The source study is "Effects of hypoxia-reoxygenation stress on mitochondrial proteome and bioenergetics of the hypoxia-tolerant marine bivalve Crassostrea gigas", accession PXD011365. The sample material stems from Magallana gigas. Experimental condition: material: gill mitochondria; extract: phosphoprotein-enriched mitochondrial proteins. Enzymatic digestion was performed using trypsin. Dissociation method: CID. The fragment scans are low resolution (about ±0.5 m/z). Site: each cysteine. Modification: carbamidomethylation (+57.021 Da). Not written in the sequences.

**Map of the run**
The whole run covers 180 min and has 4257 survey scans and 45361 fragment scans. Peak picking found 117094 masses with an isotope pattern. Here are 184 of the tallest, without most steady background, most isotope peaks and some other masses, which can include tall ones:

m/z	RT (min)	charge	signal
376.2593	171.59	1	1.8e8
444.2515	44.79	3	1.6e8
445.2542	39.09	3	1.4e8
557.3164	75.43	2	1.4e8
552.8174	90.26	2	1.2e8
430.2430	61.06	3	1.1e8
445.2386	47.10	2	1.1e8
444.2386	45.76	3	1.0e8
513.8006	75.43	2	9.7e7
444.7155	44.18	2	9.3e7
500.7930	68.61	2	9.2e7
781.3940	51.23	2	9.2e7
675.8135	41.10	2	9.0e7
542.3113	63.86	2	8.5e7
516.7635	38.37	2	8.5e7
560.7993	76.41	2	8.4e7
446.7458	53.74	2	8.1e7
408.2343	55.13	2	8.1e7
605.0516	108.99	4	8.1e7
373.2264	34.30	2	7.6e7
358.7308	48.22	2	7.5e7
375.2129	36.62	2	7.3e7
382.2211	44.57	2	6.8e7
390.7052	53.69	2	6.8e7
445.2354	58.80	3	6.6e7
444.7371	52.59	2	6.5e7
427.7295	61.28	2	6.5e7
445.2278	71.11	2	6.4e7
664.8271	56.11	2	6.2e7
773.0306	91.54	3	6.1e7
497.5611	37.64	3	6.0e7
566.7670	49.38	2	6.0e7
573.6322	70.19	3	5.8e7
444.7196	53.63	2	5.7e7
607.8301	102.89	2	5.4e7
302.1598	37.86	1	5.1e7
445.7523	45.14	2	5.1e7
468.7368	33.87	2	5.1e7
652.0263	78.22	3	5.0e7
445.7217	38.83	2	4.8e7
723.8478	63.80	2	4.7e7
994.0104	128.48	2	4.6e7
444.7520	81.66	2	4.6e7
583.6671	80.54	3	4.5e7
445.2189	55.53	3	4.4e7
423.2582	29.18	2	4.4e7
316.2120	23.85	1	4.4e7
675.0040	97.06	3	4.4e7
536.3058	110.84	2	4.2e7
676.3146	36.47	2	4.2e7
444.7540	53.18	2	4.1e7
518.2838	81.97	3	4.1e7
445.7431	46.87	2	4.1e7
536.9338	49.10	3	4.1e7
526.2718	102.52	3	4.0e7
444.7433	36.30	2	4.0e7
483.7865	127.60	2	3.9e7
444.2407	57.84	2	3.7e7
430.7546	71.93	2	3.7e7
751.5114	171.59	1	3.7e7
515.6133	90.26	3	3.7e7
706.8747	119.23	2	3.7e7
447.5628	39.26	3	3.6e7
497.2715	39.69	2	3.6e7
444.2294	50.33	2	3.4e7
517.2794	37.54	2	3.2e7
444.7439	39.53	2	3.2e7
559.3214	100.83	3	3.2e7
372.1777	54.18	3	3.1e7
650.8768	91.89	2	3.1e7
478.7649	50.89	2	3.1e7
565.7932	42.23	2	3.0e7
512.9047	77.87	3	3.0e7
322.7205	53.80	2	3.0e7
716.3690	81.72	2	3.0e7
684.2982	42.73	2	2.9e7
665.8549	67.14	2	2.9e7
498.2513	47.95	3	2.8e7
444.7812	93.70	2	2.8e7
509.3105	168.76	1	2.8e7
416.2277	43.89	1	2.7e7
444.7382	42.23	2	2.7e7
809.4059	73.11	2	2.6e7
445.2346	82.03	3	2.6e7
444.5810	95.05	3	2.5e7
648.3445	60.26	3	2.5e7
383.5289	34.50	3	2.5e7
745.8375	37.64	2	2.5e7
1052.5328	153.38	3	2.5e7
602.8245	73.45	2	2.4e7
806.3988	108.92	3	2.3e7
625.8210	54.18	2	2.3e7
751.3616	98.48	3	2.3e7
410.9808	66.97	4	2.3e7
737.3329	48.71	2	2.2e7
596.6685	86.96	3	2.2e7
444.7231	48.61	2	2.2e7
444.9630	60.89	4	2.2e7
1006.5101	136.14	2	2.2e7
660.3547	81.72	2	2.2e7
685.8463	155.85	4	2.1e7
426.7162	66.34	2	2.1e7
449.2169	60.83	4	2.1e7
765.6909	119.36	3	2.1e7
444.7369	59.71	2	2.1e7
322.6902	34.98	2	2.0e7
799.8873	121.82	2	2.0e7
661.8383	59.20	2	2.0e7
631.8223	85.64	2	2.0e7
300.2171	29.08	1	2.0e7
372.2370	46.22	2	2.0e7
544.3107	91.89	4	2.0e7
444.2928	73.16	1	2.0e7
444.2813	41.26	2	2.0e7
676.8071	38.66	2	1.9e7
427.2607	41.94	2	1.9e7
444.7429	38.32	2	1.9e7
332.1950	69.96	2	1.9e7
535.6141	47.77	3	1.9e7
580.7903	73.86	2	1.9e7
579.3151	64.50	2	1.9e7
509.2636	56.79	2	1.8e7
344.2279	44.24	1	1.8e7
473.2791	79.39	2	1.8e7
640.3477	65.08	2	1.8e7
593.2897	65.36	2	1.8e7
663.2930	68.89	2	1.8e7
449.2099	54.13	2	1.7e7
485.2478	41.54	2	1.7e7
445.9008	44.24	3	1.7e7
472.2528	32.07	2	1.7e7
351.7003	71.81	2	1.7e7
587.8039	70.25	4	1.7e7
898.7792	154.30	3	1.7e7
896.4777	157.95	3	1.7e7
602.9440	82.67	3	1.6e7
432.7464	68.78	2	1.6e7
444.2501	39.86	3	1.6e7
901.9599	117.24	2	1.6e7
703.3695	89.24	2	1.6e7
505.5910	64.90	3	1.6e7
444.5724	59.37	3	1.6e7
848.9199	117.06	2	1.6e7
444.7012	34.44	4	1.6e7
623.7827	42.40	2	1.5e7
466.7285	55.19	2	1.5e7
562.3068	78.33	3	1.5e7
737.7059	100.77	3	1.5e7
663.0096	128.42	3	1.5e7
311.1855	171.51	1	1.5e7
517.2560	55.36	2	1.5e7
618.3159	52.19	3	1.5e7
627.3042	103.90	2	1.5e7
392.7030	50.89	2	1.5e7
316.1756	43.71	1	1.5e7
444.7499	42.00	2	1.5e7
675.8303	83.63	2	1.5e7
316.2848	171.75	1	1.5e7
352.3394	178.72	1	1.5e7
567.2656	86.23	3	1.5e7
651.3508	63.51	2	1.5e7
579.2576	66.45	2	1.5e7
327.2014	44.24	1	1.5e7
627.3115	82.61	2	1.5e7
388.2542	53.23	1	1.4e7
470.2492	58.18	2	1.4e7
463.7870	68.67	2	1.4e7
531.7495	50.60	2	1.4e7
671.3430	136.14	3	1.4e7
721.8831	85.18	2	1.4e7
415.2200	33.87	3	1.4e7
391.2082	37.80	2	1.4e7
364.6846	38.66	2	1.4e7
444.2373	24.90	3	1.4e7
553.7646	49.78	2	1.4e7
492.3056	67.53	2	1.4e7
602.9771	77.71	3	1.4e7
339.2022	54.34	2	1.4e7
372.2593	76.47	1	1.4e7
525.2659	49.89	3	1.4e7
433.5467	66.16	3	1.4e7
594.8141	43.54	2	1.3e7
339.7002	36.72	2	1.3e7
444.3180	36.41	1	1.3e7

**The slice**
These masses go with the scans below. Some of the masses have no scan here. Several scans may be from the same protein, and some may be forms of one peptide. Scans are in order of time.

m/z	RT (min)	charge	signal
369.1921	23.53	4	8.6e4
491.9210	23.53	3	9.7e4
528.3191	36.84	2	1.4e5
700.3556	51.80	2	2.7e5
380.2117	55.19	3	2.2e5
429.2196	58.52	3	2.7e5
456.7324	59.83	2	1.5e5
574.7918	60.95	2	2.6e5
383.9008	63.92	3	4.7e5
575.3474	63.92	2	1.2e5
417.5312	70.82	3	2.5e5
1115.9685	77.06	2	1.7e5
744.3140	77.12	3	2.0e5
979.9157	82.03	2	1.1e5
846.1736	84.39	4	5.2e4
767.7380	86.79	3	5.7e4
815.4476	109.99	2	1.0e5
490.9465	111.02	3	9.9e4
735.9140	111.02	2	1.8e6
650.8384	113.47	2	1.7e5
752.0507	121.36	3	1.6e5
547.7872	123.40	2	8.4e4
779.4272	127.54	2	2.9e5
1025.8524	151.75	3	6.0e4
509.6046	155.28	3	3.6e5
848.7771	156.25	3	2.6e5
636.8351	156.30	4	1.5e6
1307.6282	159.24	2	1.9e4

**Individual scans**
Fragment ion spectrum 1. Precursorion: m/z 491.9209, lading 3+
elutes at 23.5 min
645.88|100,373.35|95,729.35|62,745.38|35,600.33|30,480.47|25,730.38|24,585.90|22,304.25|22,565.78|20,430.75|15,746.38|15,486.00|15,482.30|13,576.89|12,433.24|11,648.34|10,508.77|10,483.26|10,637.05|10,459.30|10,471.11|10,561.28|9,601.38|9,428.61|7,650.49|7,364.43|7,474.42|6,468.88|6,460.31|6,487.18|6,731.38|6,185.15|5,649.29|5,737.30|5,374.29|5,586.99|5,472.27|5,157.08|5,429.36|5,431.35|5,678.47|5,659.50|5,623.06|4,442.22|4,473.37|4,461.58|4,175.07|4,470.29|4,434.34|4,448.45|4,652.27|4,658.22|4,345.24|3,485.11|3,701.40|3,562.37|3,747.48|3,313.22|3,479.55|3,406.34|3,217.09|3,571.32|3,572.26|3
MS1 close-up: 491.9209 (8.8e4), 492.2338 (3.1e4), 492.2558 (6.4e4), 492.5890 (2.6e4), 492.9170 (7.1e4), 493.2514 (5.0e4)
Possible identities:
- RLCGLEPSKEER - 99%
Annotation: y1-H2O 157.08, y1 175.07, y2 304.25, y6++ 373.35, y3 433.24, y3 iso1 434.34, a4 459.30, y4 561.28, y4 iso1 562.37, b10-H2O++ 576.89, b10++ 585.90, b5 600.33, b5 iso1 601.38, y5 648.34, y5 iso1 649.29, y11++ 659.50, b6 729.35, b6 iso1 730.38, y6 745.38, y6 iso1 746.38

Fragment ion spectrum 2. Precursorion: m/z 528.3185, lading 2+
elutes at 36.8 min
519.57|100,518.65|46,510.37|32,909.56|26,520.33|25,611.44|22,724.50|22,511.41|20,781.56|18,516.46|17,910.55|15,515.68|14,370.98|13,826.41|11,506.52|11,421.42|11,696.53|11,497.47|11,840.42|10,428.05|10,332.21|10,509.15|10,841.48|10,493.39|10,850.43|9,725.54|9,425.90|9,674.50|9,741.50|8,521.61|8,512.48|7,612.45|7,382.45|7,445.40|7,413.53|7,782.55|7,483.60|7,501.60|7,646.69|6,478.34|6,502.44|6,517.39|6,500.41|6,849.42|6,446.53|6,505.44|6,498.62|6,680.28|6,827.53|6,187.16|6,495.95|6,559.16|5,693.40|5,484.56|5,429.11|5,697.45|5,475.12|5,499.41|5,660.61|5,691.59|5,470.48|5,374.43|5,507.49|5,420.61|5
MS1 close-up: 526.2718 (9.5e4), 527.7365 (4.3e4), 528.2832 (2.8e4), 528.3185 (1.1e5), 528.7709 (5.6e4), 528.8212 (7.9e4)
Possible identities:
- RINLNIGQK - 98%
Annotation: y3 332.21, y4 445.40, b4 497.47, p-H2O++ 519.57, b5 611.44, b5 iso1 612.45, a6 696.53, b6 724.50, b6 iso1 725.54, b7 781.56, b7 iso1 782.55, b8 909.56, b8 iso1 910.55

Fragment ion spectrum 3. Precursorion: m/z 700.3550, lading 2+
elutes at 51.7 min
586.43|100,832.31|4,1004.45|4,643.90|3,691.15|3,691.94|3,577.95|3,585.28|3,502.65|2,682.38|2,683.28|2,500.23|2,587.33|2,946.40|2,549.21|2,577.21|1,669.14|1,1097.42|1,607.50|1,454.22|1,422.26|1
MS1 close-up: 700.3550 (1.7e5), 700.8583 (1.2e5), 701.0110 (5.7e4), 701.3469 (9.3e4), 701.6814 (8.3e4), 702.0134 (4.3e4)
Possible identities:
- IDPGATNDELVQK - 90%
Annotation: b5 454.22, y9-H2O++ 500.23, y11++ 586.43, y12++ 643.90, p-H2O++ 691.15, y8 946.40

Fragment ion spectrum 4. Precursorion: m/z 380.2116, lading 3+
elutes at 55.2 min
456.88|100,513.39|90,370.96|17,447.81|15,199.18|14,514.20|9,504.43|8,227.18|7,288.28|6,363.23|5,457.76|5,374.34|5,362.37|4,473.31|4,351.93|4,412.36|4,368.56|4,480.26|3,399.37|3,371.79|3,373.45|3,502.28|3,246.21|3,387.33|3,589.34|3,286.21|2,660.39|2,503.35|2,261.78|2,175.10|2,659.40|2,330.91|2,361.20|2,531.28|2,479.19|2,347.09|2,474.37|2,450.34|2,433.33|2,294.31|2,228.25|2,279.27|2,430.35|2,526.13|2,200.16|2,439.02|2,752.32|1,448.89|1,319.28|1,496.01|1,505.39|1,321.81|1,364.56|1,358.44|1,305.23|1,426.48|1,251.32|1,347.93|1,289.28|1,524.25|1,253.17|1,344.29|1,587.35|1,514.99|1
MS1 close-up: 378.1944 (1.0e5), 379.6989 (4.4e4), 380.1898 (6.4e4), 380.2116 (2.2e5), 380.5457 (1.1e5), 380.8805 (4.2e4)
Possible identities:
- LLDHASDVIR - 99%
Annotation: y1 175.10, a2 199.18, b2 227.18, y2 288.28, y6++ 330.91, y3 387.33, y7++ 399.37, y8-H2O++ 447.81, y8++ 456.88, y4 502.28, y9++ 513.39, y5 589.34, y6 660.39

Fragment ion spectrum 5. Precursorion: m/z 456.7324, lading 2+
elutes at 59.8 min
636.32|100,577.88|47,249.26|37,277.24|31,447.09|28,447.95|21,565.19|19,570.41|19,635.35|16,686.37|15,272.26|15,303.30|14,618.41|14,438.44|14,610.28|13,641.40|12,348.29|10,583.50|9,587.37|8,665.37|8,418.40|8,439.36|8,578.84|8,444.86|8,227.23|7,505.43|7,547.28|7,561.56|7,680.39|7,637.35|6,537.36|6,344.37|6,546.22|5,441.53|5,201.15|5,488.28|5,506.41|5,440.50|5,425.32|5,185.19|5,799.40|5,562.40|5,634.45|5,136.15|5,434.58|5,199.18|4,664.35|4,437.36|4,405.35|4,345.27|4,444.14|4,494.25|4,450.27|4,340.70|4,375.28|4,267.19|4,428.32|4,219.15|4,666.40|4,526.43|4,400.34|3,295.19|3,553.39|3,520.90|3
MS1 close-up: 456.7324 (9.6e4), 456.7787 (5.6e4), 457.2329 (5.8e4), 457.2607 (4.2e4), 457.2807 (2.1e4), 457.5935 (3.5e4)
Possible identities:
- LYAFDQR - 75%
Annotation: imm. Y 136.15, a2 249.26, b2 277.24, y2 303.30, b3 348.29, y3 418.40, y4-H2O 547.28, y4 565.19, b5 610.28, y5-H2O 618.41, y5 636.32, y5 iso1 637.35, y6 799.40

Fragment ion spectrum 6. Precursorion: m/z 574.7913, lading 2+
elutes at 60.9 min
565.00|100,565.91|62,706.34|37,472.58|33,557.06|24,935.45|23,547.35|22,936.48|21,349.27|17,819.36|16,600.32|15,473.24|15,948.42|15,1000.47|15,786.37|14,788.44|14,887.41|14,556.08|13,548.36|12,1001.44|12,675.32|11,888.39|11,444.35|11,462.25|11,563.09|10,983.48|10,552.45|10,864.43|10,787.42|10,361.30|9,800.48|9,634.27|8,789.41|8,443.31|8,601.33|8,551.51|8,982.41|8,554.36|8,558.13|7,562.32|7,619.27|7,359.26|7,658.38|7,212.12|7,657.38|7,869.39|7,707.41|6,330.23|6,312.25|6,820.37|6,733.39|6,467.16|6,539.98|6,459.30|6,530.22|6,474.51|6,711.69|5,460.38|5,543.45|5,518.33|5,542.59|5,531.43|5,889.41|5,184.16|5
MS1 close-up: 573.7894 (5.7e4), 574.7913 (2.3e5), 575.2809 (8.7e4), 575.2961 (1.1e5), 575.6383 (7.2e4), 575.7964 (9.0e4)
Possible identities:
- LSEIEDISSR - 99%
Annotation: b3-H2O 312.25, b3 330.23, y3 349.27, b4 443.31, y4 462.25, y9++ 518.33, b5-H2O 554.36, y6 706.34, y6 iso1 707.41, b7 800.48, y7 819.36, y7 iso1 820.37, b8-H2O 869.39, b8 887.41, y8 948.42

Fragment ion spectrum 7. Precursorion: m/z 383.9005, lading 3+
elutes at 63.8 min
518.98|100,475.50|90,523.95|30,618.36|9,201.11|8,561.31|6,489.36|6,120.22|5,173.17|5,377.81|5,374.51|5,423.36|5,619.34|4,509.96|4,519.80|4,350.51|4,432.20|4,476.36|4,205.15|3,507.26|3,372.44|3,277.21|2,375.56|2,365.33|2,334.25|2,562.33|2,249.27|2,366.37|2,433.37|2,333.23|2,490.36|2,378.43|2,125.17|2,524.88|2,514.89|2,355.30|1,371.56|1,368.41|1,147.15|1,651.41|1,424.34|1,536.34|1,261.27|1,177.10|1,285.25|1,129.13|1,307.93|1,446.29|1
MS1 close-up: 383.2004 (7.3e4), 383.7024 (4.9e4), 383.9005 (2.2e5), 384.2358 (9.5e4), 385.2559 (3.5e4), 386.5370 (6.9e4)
Possible identities:
- LSGIKDIYIK - 99%
Annotation: a2 173.17, b2 201.11, y3 423.36, y3 iso1 424.34, y8++ 475.50, y9++ 518.98

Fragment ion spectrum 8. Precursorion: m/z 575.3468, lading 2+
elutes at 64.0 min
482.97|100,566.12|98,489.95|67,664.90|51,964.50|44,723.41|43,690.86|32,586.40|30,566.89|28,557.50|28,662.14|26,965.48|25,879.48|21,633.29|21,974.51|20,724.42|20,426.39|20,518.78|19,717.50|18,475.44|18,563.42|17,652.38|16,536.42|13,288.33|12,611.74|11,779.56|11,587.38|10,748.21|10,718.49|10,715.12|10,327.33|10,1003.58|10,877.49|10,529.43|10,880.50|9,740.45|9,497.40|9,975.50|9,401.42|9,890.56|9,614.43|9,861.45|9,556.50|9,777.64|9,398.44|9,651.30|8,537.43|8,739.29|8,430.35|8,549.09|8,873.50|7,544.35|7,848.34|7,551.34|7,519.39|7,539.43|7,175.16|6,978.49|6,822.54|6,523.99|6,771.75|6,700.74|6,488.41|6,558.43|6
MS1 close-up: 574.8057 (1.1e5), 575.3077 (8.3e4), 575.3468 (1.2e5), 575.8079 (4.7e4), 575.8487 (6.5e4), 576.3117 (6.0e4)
Possible identities:
- LSGIKDIYIK - 99%
Annotation: y8++ 475.44, y9++ 518.78, y4 536.42, p-H2O++ 566.12, b6 614.43, y5-H2O 633.29, y5 651.30, y6 779.56, b8-NH3 873.50, b8 890.56, b9 1003.58

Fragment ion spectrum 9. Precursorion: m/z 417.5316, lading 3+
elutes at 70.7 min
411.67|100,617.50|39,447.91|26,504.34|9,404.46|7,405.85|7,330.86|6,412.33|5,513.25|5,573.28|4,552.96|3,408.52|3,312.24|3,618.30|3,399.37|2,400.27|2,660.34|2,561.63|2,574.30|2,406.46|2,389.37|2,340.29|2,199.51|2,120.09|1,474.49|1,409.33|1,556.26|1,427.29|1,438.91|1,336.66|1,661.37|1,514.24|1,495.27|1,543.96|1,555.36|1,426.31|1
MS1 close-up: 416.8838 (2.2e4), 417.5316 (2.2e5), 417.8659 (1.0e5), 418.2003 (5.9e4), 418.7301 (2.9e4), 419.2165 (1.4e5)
Possible identities:
- QDISFFDNHK - 99%
Annotation: y6++ 404.46, p-H2O+++ 411.67, y7++ 447.91, y8++ 504.34, y4 513.25, y4 iso1 514.24, y9++ 561.63, b5-H2O 573.28, y5 660.34, y5 iso1 661.37

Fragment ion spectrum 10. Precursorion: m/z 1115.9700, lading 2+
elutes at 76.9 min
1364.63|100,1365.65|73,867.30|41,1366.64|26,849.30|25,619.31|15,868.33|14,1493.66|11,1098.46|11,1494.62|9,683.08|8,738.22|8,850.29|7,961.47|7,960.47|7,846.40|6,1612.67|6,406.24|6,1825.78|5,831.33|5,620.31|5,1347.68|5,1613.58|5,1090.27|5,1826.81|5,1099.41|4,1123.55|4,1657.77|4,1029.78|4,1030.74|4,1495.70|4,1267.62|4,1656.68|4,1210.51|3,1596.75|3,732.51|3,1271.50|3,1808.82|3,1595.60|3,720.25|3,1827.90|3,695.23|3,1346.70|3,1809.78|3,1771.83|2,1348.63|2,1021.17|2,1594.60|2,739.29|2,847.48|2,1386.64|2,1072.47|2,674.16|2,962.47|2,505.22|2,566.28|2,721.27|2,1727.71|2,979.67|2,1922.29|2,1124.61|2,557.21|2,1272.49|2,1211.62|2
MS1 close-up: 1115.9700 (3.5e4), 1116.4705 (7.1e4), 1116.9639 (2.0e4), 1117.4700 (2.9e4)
Possible identities:
- GDTGEDYEPGSYNNINVVCK - 90%
Annotation: y3 406.24, y4 505.22, b6-H2O 557.21, y5 619.31, y5 iso1 620.31, b7-H2O 720.25, y6 732.51, b7 738.22, b7 iso1 739.29, y7 846.40, y7 iso1 847.48, b8-H2O 849.30, b8 867.30, b8 iso1 868.33, y8 960.47, y9 1123.55, y9 iso1 1124.61, y10 1210.51, y10 iso1 1211.62, y11 1267.62, b12 1271.50, b12 iso1 1272.49, y12-H2O 1346.70, y12-NH3 1347.68, y12-NH3 iso1 1348.63, y12 1364.63, y12 iso1 1365.65, y13 1493.66, y13 iso1 1494.62, b15-H2O 1594.60, b15-NH3 1595.60, b15-NH3 iso1 1596.75, b15 1612.67, b15 iso1 1613.58, y14 1656.68, y14 iso1 1657.77, y15 1771.83, b17-NH3 1808.82, b17-NH3 iso1 1809.78, b17 1825.78, b17 iso1 1826.81

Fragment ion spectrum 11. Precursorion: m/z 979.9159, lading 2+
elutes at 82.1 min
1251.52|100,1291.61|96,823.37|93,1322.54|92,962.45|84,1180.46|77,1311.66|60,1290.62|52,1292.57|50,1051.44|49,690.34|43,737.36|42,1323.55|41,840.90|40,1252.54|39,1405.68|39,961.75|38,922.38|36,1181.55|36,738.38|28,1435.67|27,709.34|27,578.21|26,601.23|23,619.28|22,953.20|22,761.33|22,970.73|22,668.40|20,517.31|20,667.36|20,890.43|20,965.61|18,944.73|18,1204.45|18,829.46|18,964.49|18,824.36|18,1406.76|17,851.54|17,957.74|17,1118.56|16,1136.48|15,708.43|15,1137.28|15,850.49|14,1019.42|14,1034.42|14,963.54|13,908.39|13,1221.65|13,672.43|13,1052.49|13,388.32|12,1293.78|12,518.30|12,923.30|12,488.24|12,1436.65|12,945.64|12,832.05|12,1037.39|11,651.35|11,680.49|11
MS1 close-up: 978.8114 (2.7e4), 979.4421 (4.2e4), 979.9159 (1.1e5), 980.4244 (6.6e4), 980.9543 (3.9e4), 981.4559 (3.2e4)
Possible identities:
- SYDGTLAAEEVNMDGDSGK - 99%
Annotation: y6 578.21, b6-H2O 619.28, b7-H2O 690.34, b7 708.43, y7 709.34, b8-H2O 761.33, y8 823.37, y8 iso1 824.36, b9-H2O 890.43, b9 908.39, y9 922.38, y9 iso1 923.30, b10-H2O 1019.42, y10-NH3 1034.42, b10 1037.39, y10 1051.44, y10 iso1 1052.49, b11-H2O 1118.56, b11 1136.48, y11 1180.46, y11 iso1 1181.55, y12 1251.52, y12 iso1 1252.54, y13 1322.54, y13 iso1 1323.55, y14 1435.67, y14 iso1 1436.65

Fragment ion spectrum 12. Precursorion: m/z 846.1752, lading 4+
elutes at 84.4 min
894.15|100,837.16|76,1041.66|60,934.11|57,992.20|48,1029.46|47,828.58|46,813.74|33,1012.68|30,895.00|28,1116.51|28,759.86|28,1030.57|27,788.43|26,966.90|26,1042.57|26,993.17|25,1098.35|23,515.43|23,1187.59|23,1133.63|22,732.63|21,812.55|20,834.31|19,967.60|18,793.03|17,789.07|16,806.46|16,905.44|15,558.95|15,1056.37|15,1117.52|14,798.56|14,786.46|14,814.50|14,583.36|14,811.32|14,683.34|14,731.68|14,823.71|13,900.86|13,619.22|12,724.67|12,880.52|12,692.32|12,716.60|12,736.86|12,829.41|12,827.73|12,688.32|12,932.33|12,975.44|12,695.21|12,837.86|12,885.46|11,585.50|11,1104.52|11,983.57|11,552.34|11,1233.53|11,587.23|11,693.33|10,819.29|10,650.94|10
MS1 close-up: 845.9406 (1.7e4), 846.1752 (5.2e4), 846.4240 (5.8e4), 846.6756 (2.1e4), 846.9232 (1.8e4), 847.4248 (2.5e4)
Possible identities:
- TNMHVVEFSEERNNVPVVLASPEDGKVQEK - 99%
Annotation: b5 583.36, y6 688.32, y15++ 798.56, b7 811.32, b15++ 894.15, y8 932.33, b17++ 992.20, y9 1029.46, y9 iso1 1030.57, b18++ 1041.66, y20++ 1104.52, y10 1116.51, y10 iso1 1117.52, b20++ 1133.63, y11 1187.59

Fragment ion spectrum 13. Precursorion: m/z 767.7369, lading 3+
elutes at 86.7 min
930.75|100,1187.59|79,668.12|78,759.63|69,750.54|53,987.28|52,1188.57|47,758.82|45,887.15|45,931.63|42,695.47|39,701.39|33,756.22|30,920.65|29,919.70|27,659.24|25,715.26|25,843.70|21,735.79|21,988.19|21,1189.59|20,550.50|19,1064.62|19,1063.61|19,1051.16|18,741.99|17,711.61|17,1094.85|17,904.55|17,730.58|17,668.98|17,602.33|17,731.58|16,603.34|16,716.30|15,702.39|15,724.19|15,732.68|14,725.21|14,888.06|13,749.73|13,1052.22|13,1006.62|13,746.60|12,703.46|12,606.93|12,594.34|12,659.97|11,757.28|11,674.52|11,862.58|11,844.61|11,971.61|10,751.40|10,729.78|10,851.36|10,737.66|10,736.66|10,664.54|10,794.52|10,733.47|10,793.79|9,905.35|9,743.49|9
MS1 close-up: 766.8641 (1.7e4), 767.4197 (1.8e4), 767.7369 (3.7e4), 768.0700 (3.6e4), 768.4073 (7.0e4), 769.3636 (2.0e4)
Possible identities:
- ISQLSSEQTDLKQQLEAQVR - 99%
Annotation: y5 602.33, y10++ 606.93, y11++ 664.54, y18+++ 701.39, y6 or y12++ 715.26, b13++ 729.78, y14++ or y7 843.70, y15++ 887.15, y16++ 930.75, y8 971.61, y17++ 987.28, y18++ 1051.16, y19++ 1094.85

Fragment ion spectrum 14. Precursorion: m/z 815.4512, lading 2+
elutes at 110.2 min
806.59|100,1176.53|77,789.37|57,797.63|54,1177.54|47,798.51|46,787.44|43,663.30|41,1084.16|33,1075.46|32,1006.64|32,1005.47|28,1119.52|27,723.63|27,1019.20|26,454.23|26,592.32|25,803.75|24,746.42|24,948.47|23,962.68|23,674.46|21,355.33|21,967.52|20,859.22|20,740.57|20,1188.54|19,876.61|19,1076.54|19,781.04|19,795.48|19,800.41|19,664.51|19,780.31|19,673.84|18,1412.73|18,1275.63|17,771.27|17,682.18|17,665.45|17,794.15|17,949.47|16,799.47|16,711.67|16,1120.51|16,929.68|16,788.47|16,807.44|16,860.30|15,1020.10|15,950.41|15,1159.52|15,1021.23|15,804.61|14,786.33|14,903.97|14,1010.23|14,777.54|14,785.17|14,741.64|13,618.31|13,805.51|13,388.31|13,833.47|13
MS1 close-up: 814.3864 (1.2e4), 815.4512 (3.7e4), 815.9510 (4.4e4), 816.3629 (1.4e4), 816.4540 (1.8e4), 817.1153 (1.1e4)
Possible identities:
- ALVAVGNGN(deam)GLAGFAVAK - 99%
Annotation: b4 355.33, y4 388.31, b5 454.23, y6 592.32, y7 663.30, y15++ 673.84, y16++ 723.63, b9-NH3 780.31, p-H2O++ 806.59, y9 833.47, y10 948.47, b11 967.52, y11 1005.47, y12 1119.52, y12 iso1 1120.51, y13-NH3 1159.52, y13 1176.53, y13 iso1 1177.54, y14 1275.63, b16 1412.73

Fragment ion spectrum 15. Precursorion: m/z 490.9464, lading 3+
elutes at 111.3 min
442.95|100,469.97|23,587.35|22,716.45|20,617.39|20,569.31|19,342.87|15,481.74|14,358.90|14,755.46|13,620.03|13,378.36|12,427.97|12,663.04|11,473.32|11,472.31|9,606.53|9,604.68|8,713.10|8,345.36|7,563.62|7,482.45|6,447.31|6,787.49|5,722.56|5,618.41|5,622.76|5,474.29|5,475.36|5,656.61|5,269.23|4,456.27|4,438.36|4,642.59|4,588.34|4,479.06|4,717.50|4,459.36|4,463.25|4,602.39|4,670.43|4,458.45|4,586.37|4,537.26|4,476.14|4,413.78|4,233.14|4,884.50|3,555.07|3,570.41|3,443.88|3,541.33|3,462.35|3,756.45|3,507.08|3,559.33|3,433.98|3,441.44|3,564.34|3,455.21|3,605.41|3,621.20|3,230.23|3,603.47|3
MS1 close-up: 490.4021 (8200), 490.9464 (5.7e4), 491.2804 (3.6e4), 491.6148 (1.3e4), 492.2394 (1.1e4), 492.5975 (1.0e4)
Possible identities:
- MTILGAPAVEEVIK - 99%
Annotation: b2 233.14, b7++ 342.87, y6++ 358.90, b8++ 378.36, b9++ 427.97, y8++ 442.95, b4 459.36, b6-H2O 569.31, b6-H2O iso1 570.41, b6 587.35, b6 iso1 588.34, b12++ 606.53, y5 617.39, y5 iso1 618.41, y12++ 620.03, b13++ 663.04, y13++ 670.43, y6 716.45, y6 iso1 717.50, b8 755.46, b8 iso1 756.45, y7 787.49, y8 884.50

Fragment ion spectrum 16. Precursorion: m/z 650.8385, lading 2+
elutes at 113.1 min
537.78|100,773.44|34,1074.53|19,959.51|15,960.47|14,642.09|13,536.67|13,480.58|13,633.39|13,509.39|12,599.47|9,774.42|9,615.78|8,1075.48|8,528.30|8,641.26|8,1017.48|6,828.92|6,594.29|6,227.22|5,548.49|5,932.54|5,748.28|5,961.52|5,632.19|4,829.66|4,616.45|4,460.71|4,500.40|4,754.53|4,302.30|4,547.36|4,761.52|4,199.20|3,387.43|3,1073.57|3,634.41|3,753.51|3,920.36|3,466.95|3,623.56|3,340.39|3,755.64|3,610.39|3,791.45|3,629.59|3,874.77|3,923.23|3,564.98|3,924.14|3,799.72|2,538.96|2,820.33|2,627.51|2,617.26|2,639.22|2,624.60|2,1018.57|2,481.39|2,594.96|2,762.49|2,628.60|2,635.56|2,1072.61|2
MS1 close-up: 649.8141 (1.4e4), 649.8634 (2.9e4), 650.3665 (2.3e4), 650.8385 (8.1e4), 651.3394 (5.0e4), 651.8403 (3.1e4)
Possible identities:
- LLGPFPEWEGR - 99%
Annotation: a2 199.20, b2 227.22, y7++ 460.71, y8++ 509.39, b5 528.30, y9++ 537.78, y4 547.36, y10++ 594.29, p-H2O++ 642.09, b7 754.53, y6 773.44, y6 iso1 774.42, y7 920.36, y8 1017.48, y8 iso1 1018.57, y9 1074.53, y9 iso1 1075.48

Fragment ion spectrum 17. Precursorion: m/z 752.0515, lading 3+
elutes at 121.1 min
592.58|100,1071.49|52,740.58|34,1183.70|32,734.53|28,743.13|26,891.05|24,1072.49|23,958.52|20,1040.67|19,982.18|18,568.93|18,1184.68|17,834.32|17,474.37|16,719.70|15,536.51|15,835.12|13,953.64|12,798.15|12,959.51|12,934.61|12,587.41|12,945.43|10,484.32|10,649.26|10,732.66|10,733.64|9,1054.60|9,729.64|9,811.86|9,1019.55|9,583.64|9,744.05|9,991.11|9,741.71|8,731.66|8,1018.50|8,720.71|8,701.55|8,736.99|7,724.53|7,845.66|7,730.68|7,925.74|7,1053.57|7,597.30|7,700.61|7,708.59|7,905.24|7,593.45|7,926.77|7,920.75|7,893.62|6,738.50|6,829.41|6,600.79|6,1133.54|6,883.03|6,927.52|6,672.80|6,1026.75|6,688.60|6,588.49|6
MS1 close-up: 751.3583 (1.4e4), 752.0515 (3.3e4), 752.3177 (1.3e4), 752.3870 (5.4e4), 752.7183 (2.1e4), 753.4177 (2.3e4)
Possible identities:
- CLAASEDPNIPQEEIISIVR - 90%
Annotation: y4 474.37, b10++ 536.51, y5 587.41, y5 iso1 588.49, y10++ 592.58, y11++ or b12++ 649.26, y6 700.61, y14++ 811.86, y7 829.41, b15++ 834.32, b16++ 891.05, b17++ 934.61, y8 or b9 958.52, b18-H2O++ or y18-H2O++ 982.18, b18++ or y18++ 991.11, b19++ 1040.67, b10-H2O 1053.57, b10 1071.49, b10 iso1 1072.49, y10 1183.70, y10 iso1 1184.68

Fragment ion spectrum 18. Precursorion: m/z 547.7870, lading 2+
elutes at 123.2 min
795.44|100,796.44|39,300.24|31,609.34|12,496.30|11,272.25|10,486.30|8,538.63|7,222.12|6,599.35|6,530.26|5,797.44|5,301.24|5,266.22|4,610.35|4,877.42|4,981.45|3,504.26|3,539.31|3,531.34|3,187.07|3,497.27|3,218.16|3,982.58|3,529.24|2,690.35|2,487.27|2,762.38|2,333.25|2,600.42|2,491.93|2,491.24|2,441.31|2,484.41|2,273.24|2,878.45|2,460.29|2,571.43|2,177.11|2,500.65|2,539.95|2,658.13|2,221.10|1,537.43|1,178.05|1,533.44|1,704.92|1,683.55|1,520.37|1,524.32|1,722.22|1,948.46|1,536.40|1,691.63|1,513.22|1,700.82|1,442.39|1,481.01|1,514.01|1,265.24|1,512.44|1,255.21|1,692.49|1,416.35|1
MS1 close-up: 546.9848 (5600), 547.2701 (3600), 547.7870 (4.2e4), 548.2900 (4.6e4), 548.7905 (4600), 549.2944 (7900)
Possible identities:
- IWWLYDAK - 99%
Annotation: y2 218.16, a2 272.25, b2 300.24, y3 333.25, b3 486.30, b3 iso1 487.27, y7++ 491.24, y4 496.30, y4 iso1 497.27, b4 599.35, b4 iso1 600.42, y5 609.34, y5 iso1 610.35, b5 762.38, y6 795.44, y6 iso1 796.44, b6 877.42, b6 iso1 878.45, y7 981.45, y7 iso1 982.58

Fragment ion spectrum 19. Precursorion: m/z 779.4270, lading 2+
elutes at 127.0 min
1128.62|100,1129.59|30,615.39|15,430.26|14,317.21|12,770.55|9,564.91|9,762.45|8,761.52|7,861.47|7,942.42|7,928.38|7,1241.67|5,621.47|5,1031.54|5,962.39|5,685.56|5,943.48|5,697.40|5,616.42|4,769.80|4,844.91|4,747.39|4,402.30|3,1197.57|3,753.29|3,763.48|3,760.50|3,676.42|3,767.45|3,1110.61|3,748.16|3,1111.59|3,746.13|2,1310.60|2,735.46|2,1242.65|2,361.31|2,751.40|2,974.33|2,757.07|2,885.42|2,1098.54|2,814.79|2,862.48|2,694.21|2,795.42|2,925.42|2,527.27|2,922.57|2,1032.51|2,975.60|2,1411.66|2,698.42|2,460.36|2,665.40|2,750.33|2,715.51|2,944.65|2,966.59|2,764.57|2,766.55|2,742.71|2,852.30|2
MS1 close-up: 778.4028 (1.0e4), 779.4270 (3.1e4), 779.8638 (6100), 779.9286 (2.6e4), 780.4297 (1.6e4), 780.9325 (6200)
Possible identities:
- GMQLPGLNTWVLTK - 99%
Annotation: b3 317.21, y3 361.31, a4 402.30, b4 430.26, b5 527.27, y10++ 564.91, y11++ 621.47, y12-H2O++ 676.42, y12++ 685.56, b7 697.40, b7 iso1 698.42, y6 747.39, p-H2O++ 770.55, y7 861.47, y7 iso1 862.48, y9 1031.54, y9 iso1 1032.51, b10 1098.54, y10-H2O 1110.61, y10 1128.62, y10 iso1 1129.59, b11 1197.57, y11 1241.67, y11 iso1 1242.65, b12 1310.60

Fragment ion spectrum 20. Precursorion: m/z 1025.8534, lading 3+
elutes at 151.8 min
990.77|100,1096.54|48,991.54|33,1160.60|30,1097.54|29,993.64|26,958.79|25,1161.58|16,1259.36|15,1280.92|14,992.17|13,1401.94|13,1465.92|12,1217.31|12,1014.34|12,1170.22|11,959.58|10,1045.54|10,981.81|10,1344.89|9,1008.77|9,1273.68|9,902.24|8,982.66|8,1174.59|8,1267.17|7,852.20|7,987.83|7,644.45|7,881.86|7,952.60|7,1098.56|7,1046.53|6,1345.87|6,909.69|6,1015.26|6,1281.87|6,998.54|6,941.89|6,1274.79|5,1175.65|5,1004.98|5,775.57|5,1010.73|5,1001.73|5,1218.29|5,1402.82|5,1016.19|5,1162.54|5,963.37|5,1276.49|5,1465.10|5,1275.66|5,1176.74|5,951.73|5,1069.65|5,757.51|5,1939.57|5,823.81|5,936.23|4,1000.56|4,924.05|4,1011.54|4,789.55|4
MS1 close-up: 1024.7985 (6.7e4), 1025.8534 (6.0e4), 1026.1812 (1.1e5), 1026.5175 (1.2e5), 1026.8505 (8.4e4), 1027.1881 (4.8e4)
Possible identities:
- LHIYPDEEVPPEIIGNVCDQIQQIQK - 99%
Annotation: y5 644.45, y6 757.51, b15++ 852.20, y16++ 941.89, b17++ 958.79, y17++ 990.77, y8 1000.56, b9 1096.54, b9 iso1 1097.54, y9 1160.60, y9 iso1 1161.58, y10 1259.36, b22++ 1280.92, b23++ 1344.89

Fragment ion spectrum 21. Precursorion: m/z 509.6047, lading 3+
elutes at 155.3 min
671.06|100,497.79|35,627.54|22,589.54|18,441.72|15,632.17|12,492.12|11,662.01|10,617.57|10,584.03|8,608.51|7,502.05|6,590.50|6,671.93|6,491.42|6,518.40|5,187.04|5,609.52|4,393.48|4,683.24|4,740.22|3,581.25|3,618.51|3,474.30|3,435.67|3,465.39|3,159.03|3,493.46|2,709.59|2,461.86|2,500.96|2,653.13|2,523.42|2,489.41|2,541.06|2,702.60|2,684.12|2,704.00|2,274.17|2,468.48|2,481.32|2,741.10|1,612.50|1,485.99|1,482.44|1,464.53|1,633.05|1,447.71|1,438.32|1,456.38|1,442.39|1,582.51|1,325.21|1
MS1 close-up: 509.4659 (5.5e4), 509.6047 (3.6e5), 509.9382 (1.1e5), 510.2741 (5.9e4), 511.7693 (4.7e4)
Possible identities:
- DASSMINNLLHALK - 99%
Annotation: a2 159.03, b2 187.04, y12-H2O+++ 441.72, y8++ 461.86, b5 492.12, y9++ 518.40, y5 581.25, y10++ 584.03, y11++ 627.54, y12-H2O++ 662.01, y12++ 671.06

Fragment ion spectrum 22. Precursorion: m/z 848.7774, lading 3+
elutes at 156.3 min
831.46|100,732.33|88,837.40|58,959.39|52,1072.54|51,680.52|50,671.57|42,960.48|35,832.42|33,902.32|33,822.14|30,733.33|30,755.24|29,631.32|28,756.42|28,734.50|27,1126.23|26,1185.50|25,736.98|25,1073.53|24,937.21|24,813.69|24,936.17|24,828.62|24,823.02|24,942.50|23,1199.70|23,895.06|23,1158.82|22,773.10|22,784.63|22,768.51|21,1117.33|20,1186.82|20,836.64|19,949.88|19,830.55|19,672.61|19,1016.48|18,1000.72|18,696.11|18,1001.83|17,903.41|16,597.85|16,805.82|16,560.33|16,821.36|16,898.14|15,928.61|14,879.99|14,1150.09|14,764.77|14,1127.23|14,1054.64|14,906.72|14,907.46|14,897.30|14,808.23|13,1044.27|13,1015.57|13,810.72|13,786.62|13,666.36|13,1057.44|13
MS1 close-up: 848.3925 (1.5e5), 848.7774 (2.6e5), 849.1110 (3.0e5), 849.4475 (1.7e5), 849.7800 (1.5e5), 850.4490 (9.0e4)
Possible identities:
- EVDNSKIETTLEILQVTAEHFK - 99%
Annotation: y4 560.33, y5 631.32, b12++ 680.52, y6 732.33, y6 iso1 733.33, b13++ 736.98, y7 831.46, y7 iso1 832.42, y15++ 879.99, y8 959.39, y8 iso1 960.48, y17++ 1000.72, b9 1016.48, y18++ 1044.27, b19++ 1057.44, y9 1072.54, y9 iso1 1073.53, b20++ 1126.23, y20++ 1158.82

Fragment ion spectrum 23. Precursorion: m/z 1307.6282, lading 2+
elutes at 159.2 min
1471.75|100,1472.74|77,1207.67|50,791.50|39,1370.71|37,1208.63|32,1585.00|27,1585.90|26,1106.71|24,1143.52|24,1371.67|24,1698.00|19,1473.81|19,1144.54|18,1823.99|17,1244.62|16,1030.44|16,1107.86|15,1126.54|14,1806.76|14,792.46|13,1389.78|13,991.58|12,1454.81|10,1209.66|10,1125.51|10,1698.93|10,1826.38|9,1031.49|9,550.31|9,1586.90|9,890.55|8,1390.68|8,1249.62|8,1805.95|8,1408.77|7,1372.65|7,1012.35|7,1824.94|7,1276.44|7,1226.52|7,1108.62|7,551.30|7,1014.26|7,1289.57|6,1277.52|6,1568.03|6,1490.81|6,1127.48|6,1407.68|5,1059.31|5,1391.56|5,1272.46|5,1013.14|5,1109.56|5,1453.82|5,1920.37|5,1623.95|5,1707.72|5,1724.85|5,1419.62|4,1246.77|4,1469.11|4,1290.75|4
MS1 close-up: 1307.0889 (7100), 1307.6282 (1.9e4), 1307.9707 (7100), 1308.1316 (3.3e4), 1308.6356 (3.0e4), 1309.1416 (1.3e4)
Possible identities:
- DNDVSEEQLITYTDTVLQLFDR - 99%
Annotation: y4 550.31, y6 791.50, y6 iso1 792.46, y7 890.55, y8 991.58, b9-H2O 1012.35, b9 1030.44, b9 iso1 1031.49, y9 1106.71, y9 iso1 1107.86, b10-H2O 1125.51, b10-NH3 1126.54, b10-NH3 iso1 1127.48, b10 1143.52, b10 iso1 1144.54, y10 1207.67, y10 iso1 1208.63, b11-H2O 1226.52, b11 1244.62, y11 1370.71, y11 iso1 1371.67, b12-H2O 1389.78, b12 1407.68, y12-H2O 1453.82, y12-NH3 1454.81, y12 1471.75, y12 iso1 1472.74, b13-H2O 1490.81, y13 1585.00, y13 iso1 1585.90, y14 1698.00, y14 iso1 1698.93, b15-NH3 1707.72, b15 1724.85, b16-H2O 1805.95, b16-NH3 1806.76, b16 1823.99, b16 iso1 1824.94

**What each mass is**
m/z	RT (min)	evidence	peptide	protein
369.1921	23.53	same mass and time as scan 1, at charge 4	RLCGLEPSKEER	Small ribosomal subunit protein uS5m (A0A8W8I424)
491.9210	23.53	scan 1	RLCGLEPSKEER	Small ribosomal subunit protein uS5m (A0A8W8I424)
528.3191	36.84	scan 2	RINLNIGQK	Small ribosomal subunit protein uS5m (A0A8W8I424)
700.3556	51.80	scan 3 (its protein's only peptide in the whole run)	IDPGATNDELVQK	Putative ATP-dependent RNA helicase DDX58 (K1RK39) (rests on one peptide)
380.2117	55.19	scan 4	LLDHASDVIR	Rhabdoid tumor deletion region protein 1 (A0A8W8N4Z9)
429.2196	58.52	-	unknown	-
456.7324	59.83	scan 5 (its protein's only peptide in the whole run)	LYAFDQR (uncertain)	CUB domain-containing protein (A0A8W8MV54), if the peptide is right (rests on one peptide)
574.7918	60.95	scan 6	LSEIEDISSR	Golgin subfamily A conserved domain-containing protein (A0A8W8KRJ3)
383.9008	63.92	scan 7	LSGIKDIYIK	Small ribosomal subunit protein uS5m (A0A8W8I424)
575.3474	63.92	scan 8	LSGIKDIYIK	Small ribosomal subunit protein uS5m (A0A8W8I424)
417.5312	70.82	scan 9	QDISFFDNHK	Multidrug resistance protein 1 (A0A8W8MIK6)
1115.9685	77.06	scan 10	GDTGEDYEPGSYNNINVVCK	Ig-like domain-containing protein (K1RQX8)
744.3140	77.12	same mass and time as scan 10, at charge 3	GDTGEDYEPGSYNNINVVCK	Ig-like domain-containing protein (K1RQX8)
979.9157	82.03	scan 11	SYDGTLAAEEVNMDGDSGK	Glycogen debranching enzyme (A0A8W8NU04)
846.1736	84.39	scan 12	TNMHVVEFSEERNNVPVVLASPEDGKVQEK	Small ribosomal subunit protein uS5m (A0A8W8I424)
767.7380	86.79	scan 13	ISQLSSEQTDLKQQLEAQVR	Golgin subfamily A conserved domain-containing protein (A0A8W8KRJ3)
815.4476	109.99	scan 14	ALVAVGNGN(deam)GLAGFAVAK	Small ribosomal subunit protein uS5m (A0A8W8I424)
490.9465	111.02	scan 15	MTILGAPAVEEVIK	Proteasome subunit alpha type (A0A8W8HWN1)
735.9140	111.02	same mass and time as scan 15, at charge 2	MTILGAPAVEEVIK	Proteasome subunit alpha type (A0A8W8HWN1)
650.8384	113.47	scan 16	LLGPFPEWEGR	Glycogen debranching enzyme (A0A8W8NU04)
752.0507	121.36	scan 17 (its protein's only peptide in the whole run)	CLAASEDPNIPQEEIISIVR	Uncharacterized protein (K1Q0J8) (rests on one peptide)
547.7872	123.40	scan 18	IWWLYDAK	39S ribosomal protein L13, mitochondrial (A0A8W8LWV4)
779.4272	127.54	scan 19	GMQLPGLNTWVLTK	Small ribosomal subunit protein uS5m (A0A8W8I424)
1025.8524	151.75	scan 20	LHIYPDEEVPPEIIGNVCDQIQQIQK	39S ribosomal protein L13, mitochondrial (A0A8W8LWV4)
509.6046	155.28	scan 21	DASSMINNLLHALK	non-specific serine/threonine protein kinase (A0A8W8KQ93)
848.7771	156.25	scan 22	EVDNSKIETTLEILQVTAEHFK	Ig-like domain-containing protein (K1RQX8)
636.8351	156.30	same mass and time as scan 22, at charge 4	EVDNSKIETTLEILQVTAEHFK	Ig-like domain-containing protein (K1RQX8)
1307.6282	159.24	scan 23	DNDVSEEQLITYTDTVLQLFDR	EF-hand domain-containing protein (A0A8W8KBP2)

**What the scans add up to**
- Scans 1, 2, 7, 8, 12, 14 and 19: 6 peptides of Small ribosomal subunit protein uS5m (A0A8W8I424, Magallana gigas). These scans cover residues 84-92, 99-112, 207-224, 290-299, 331-360 and 420-431 of its 442 residues.
- Scans 6 and 13: 2 peptides of Golgin subfamily A conserved domain-containing protein (A0A8W8KRJ3, Magallana gigas). These scans cover residues 211-220 and 432-451 of its 964 residues.
- Scans 10 and 22: 2 peptides of Ig-like domain-containing protein (CGI_10022767, K1RQX8, Magallana gigas). These scans cover residues 149-190 of its 238 residues.
- Scans 11 and 16: 2 peptides of Glycogen debranching enzyme (A0A8W8NU04, Magallana gigas). These scans cover residues 176-186 and 476-494 of its 1587 residues.
- Scans 18 and 20: 2 peptides of 39S ribosomal protein L13, mitochondrial (A0A8W8LWV4, Magallana gigas). These scans cover residues 15-22 and 123-148 of its 193 residues.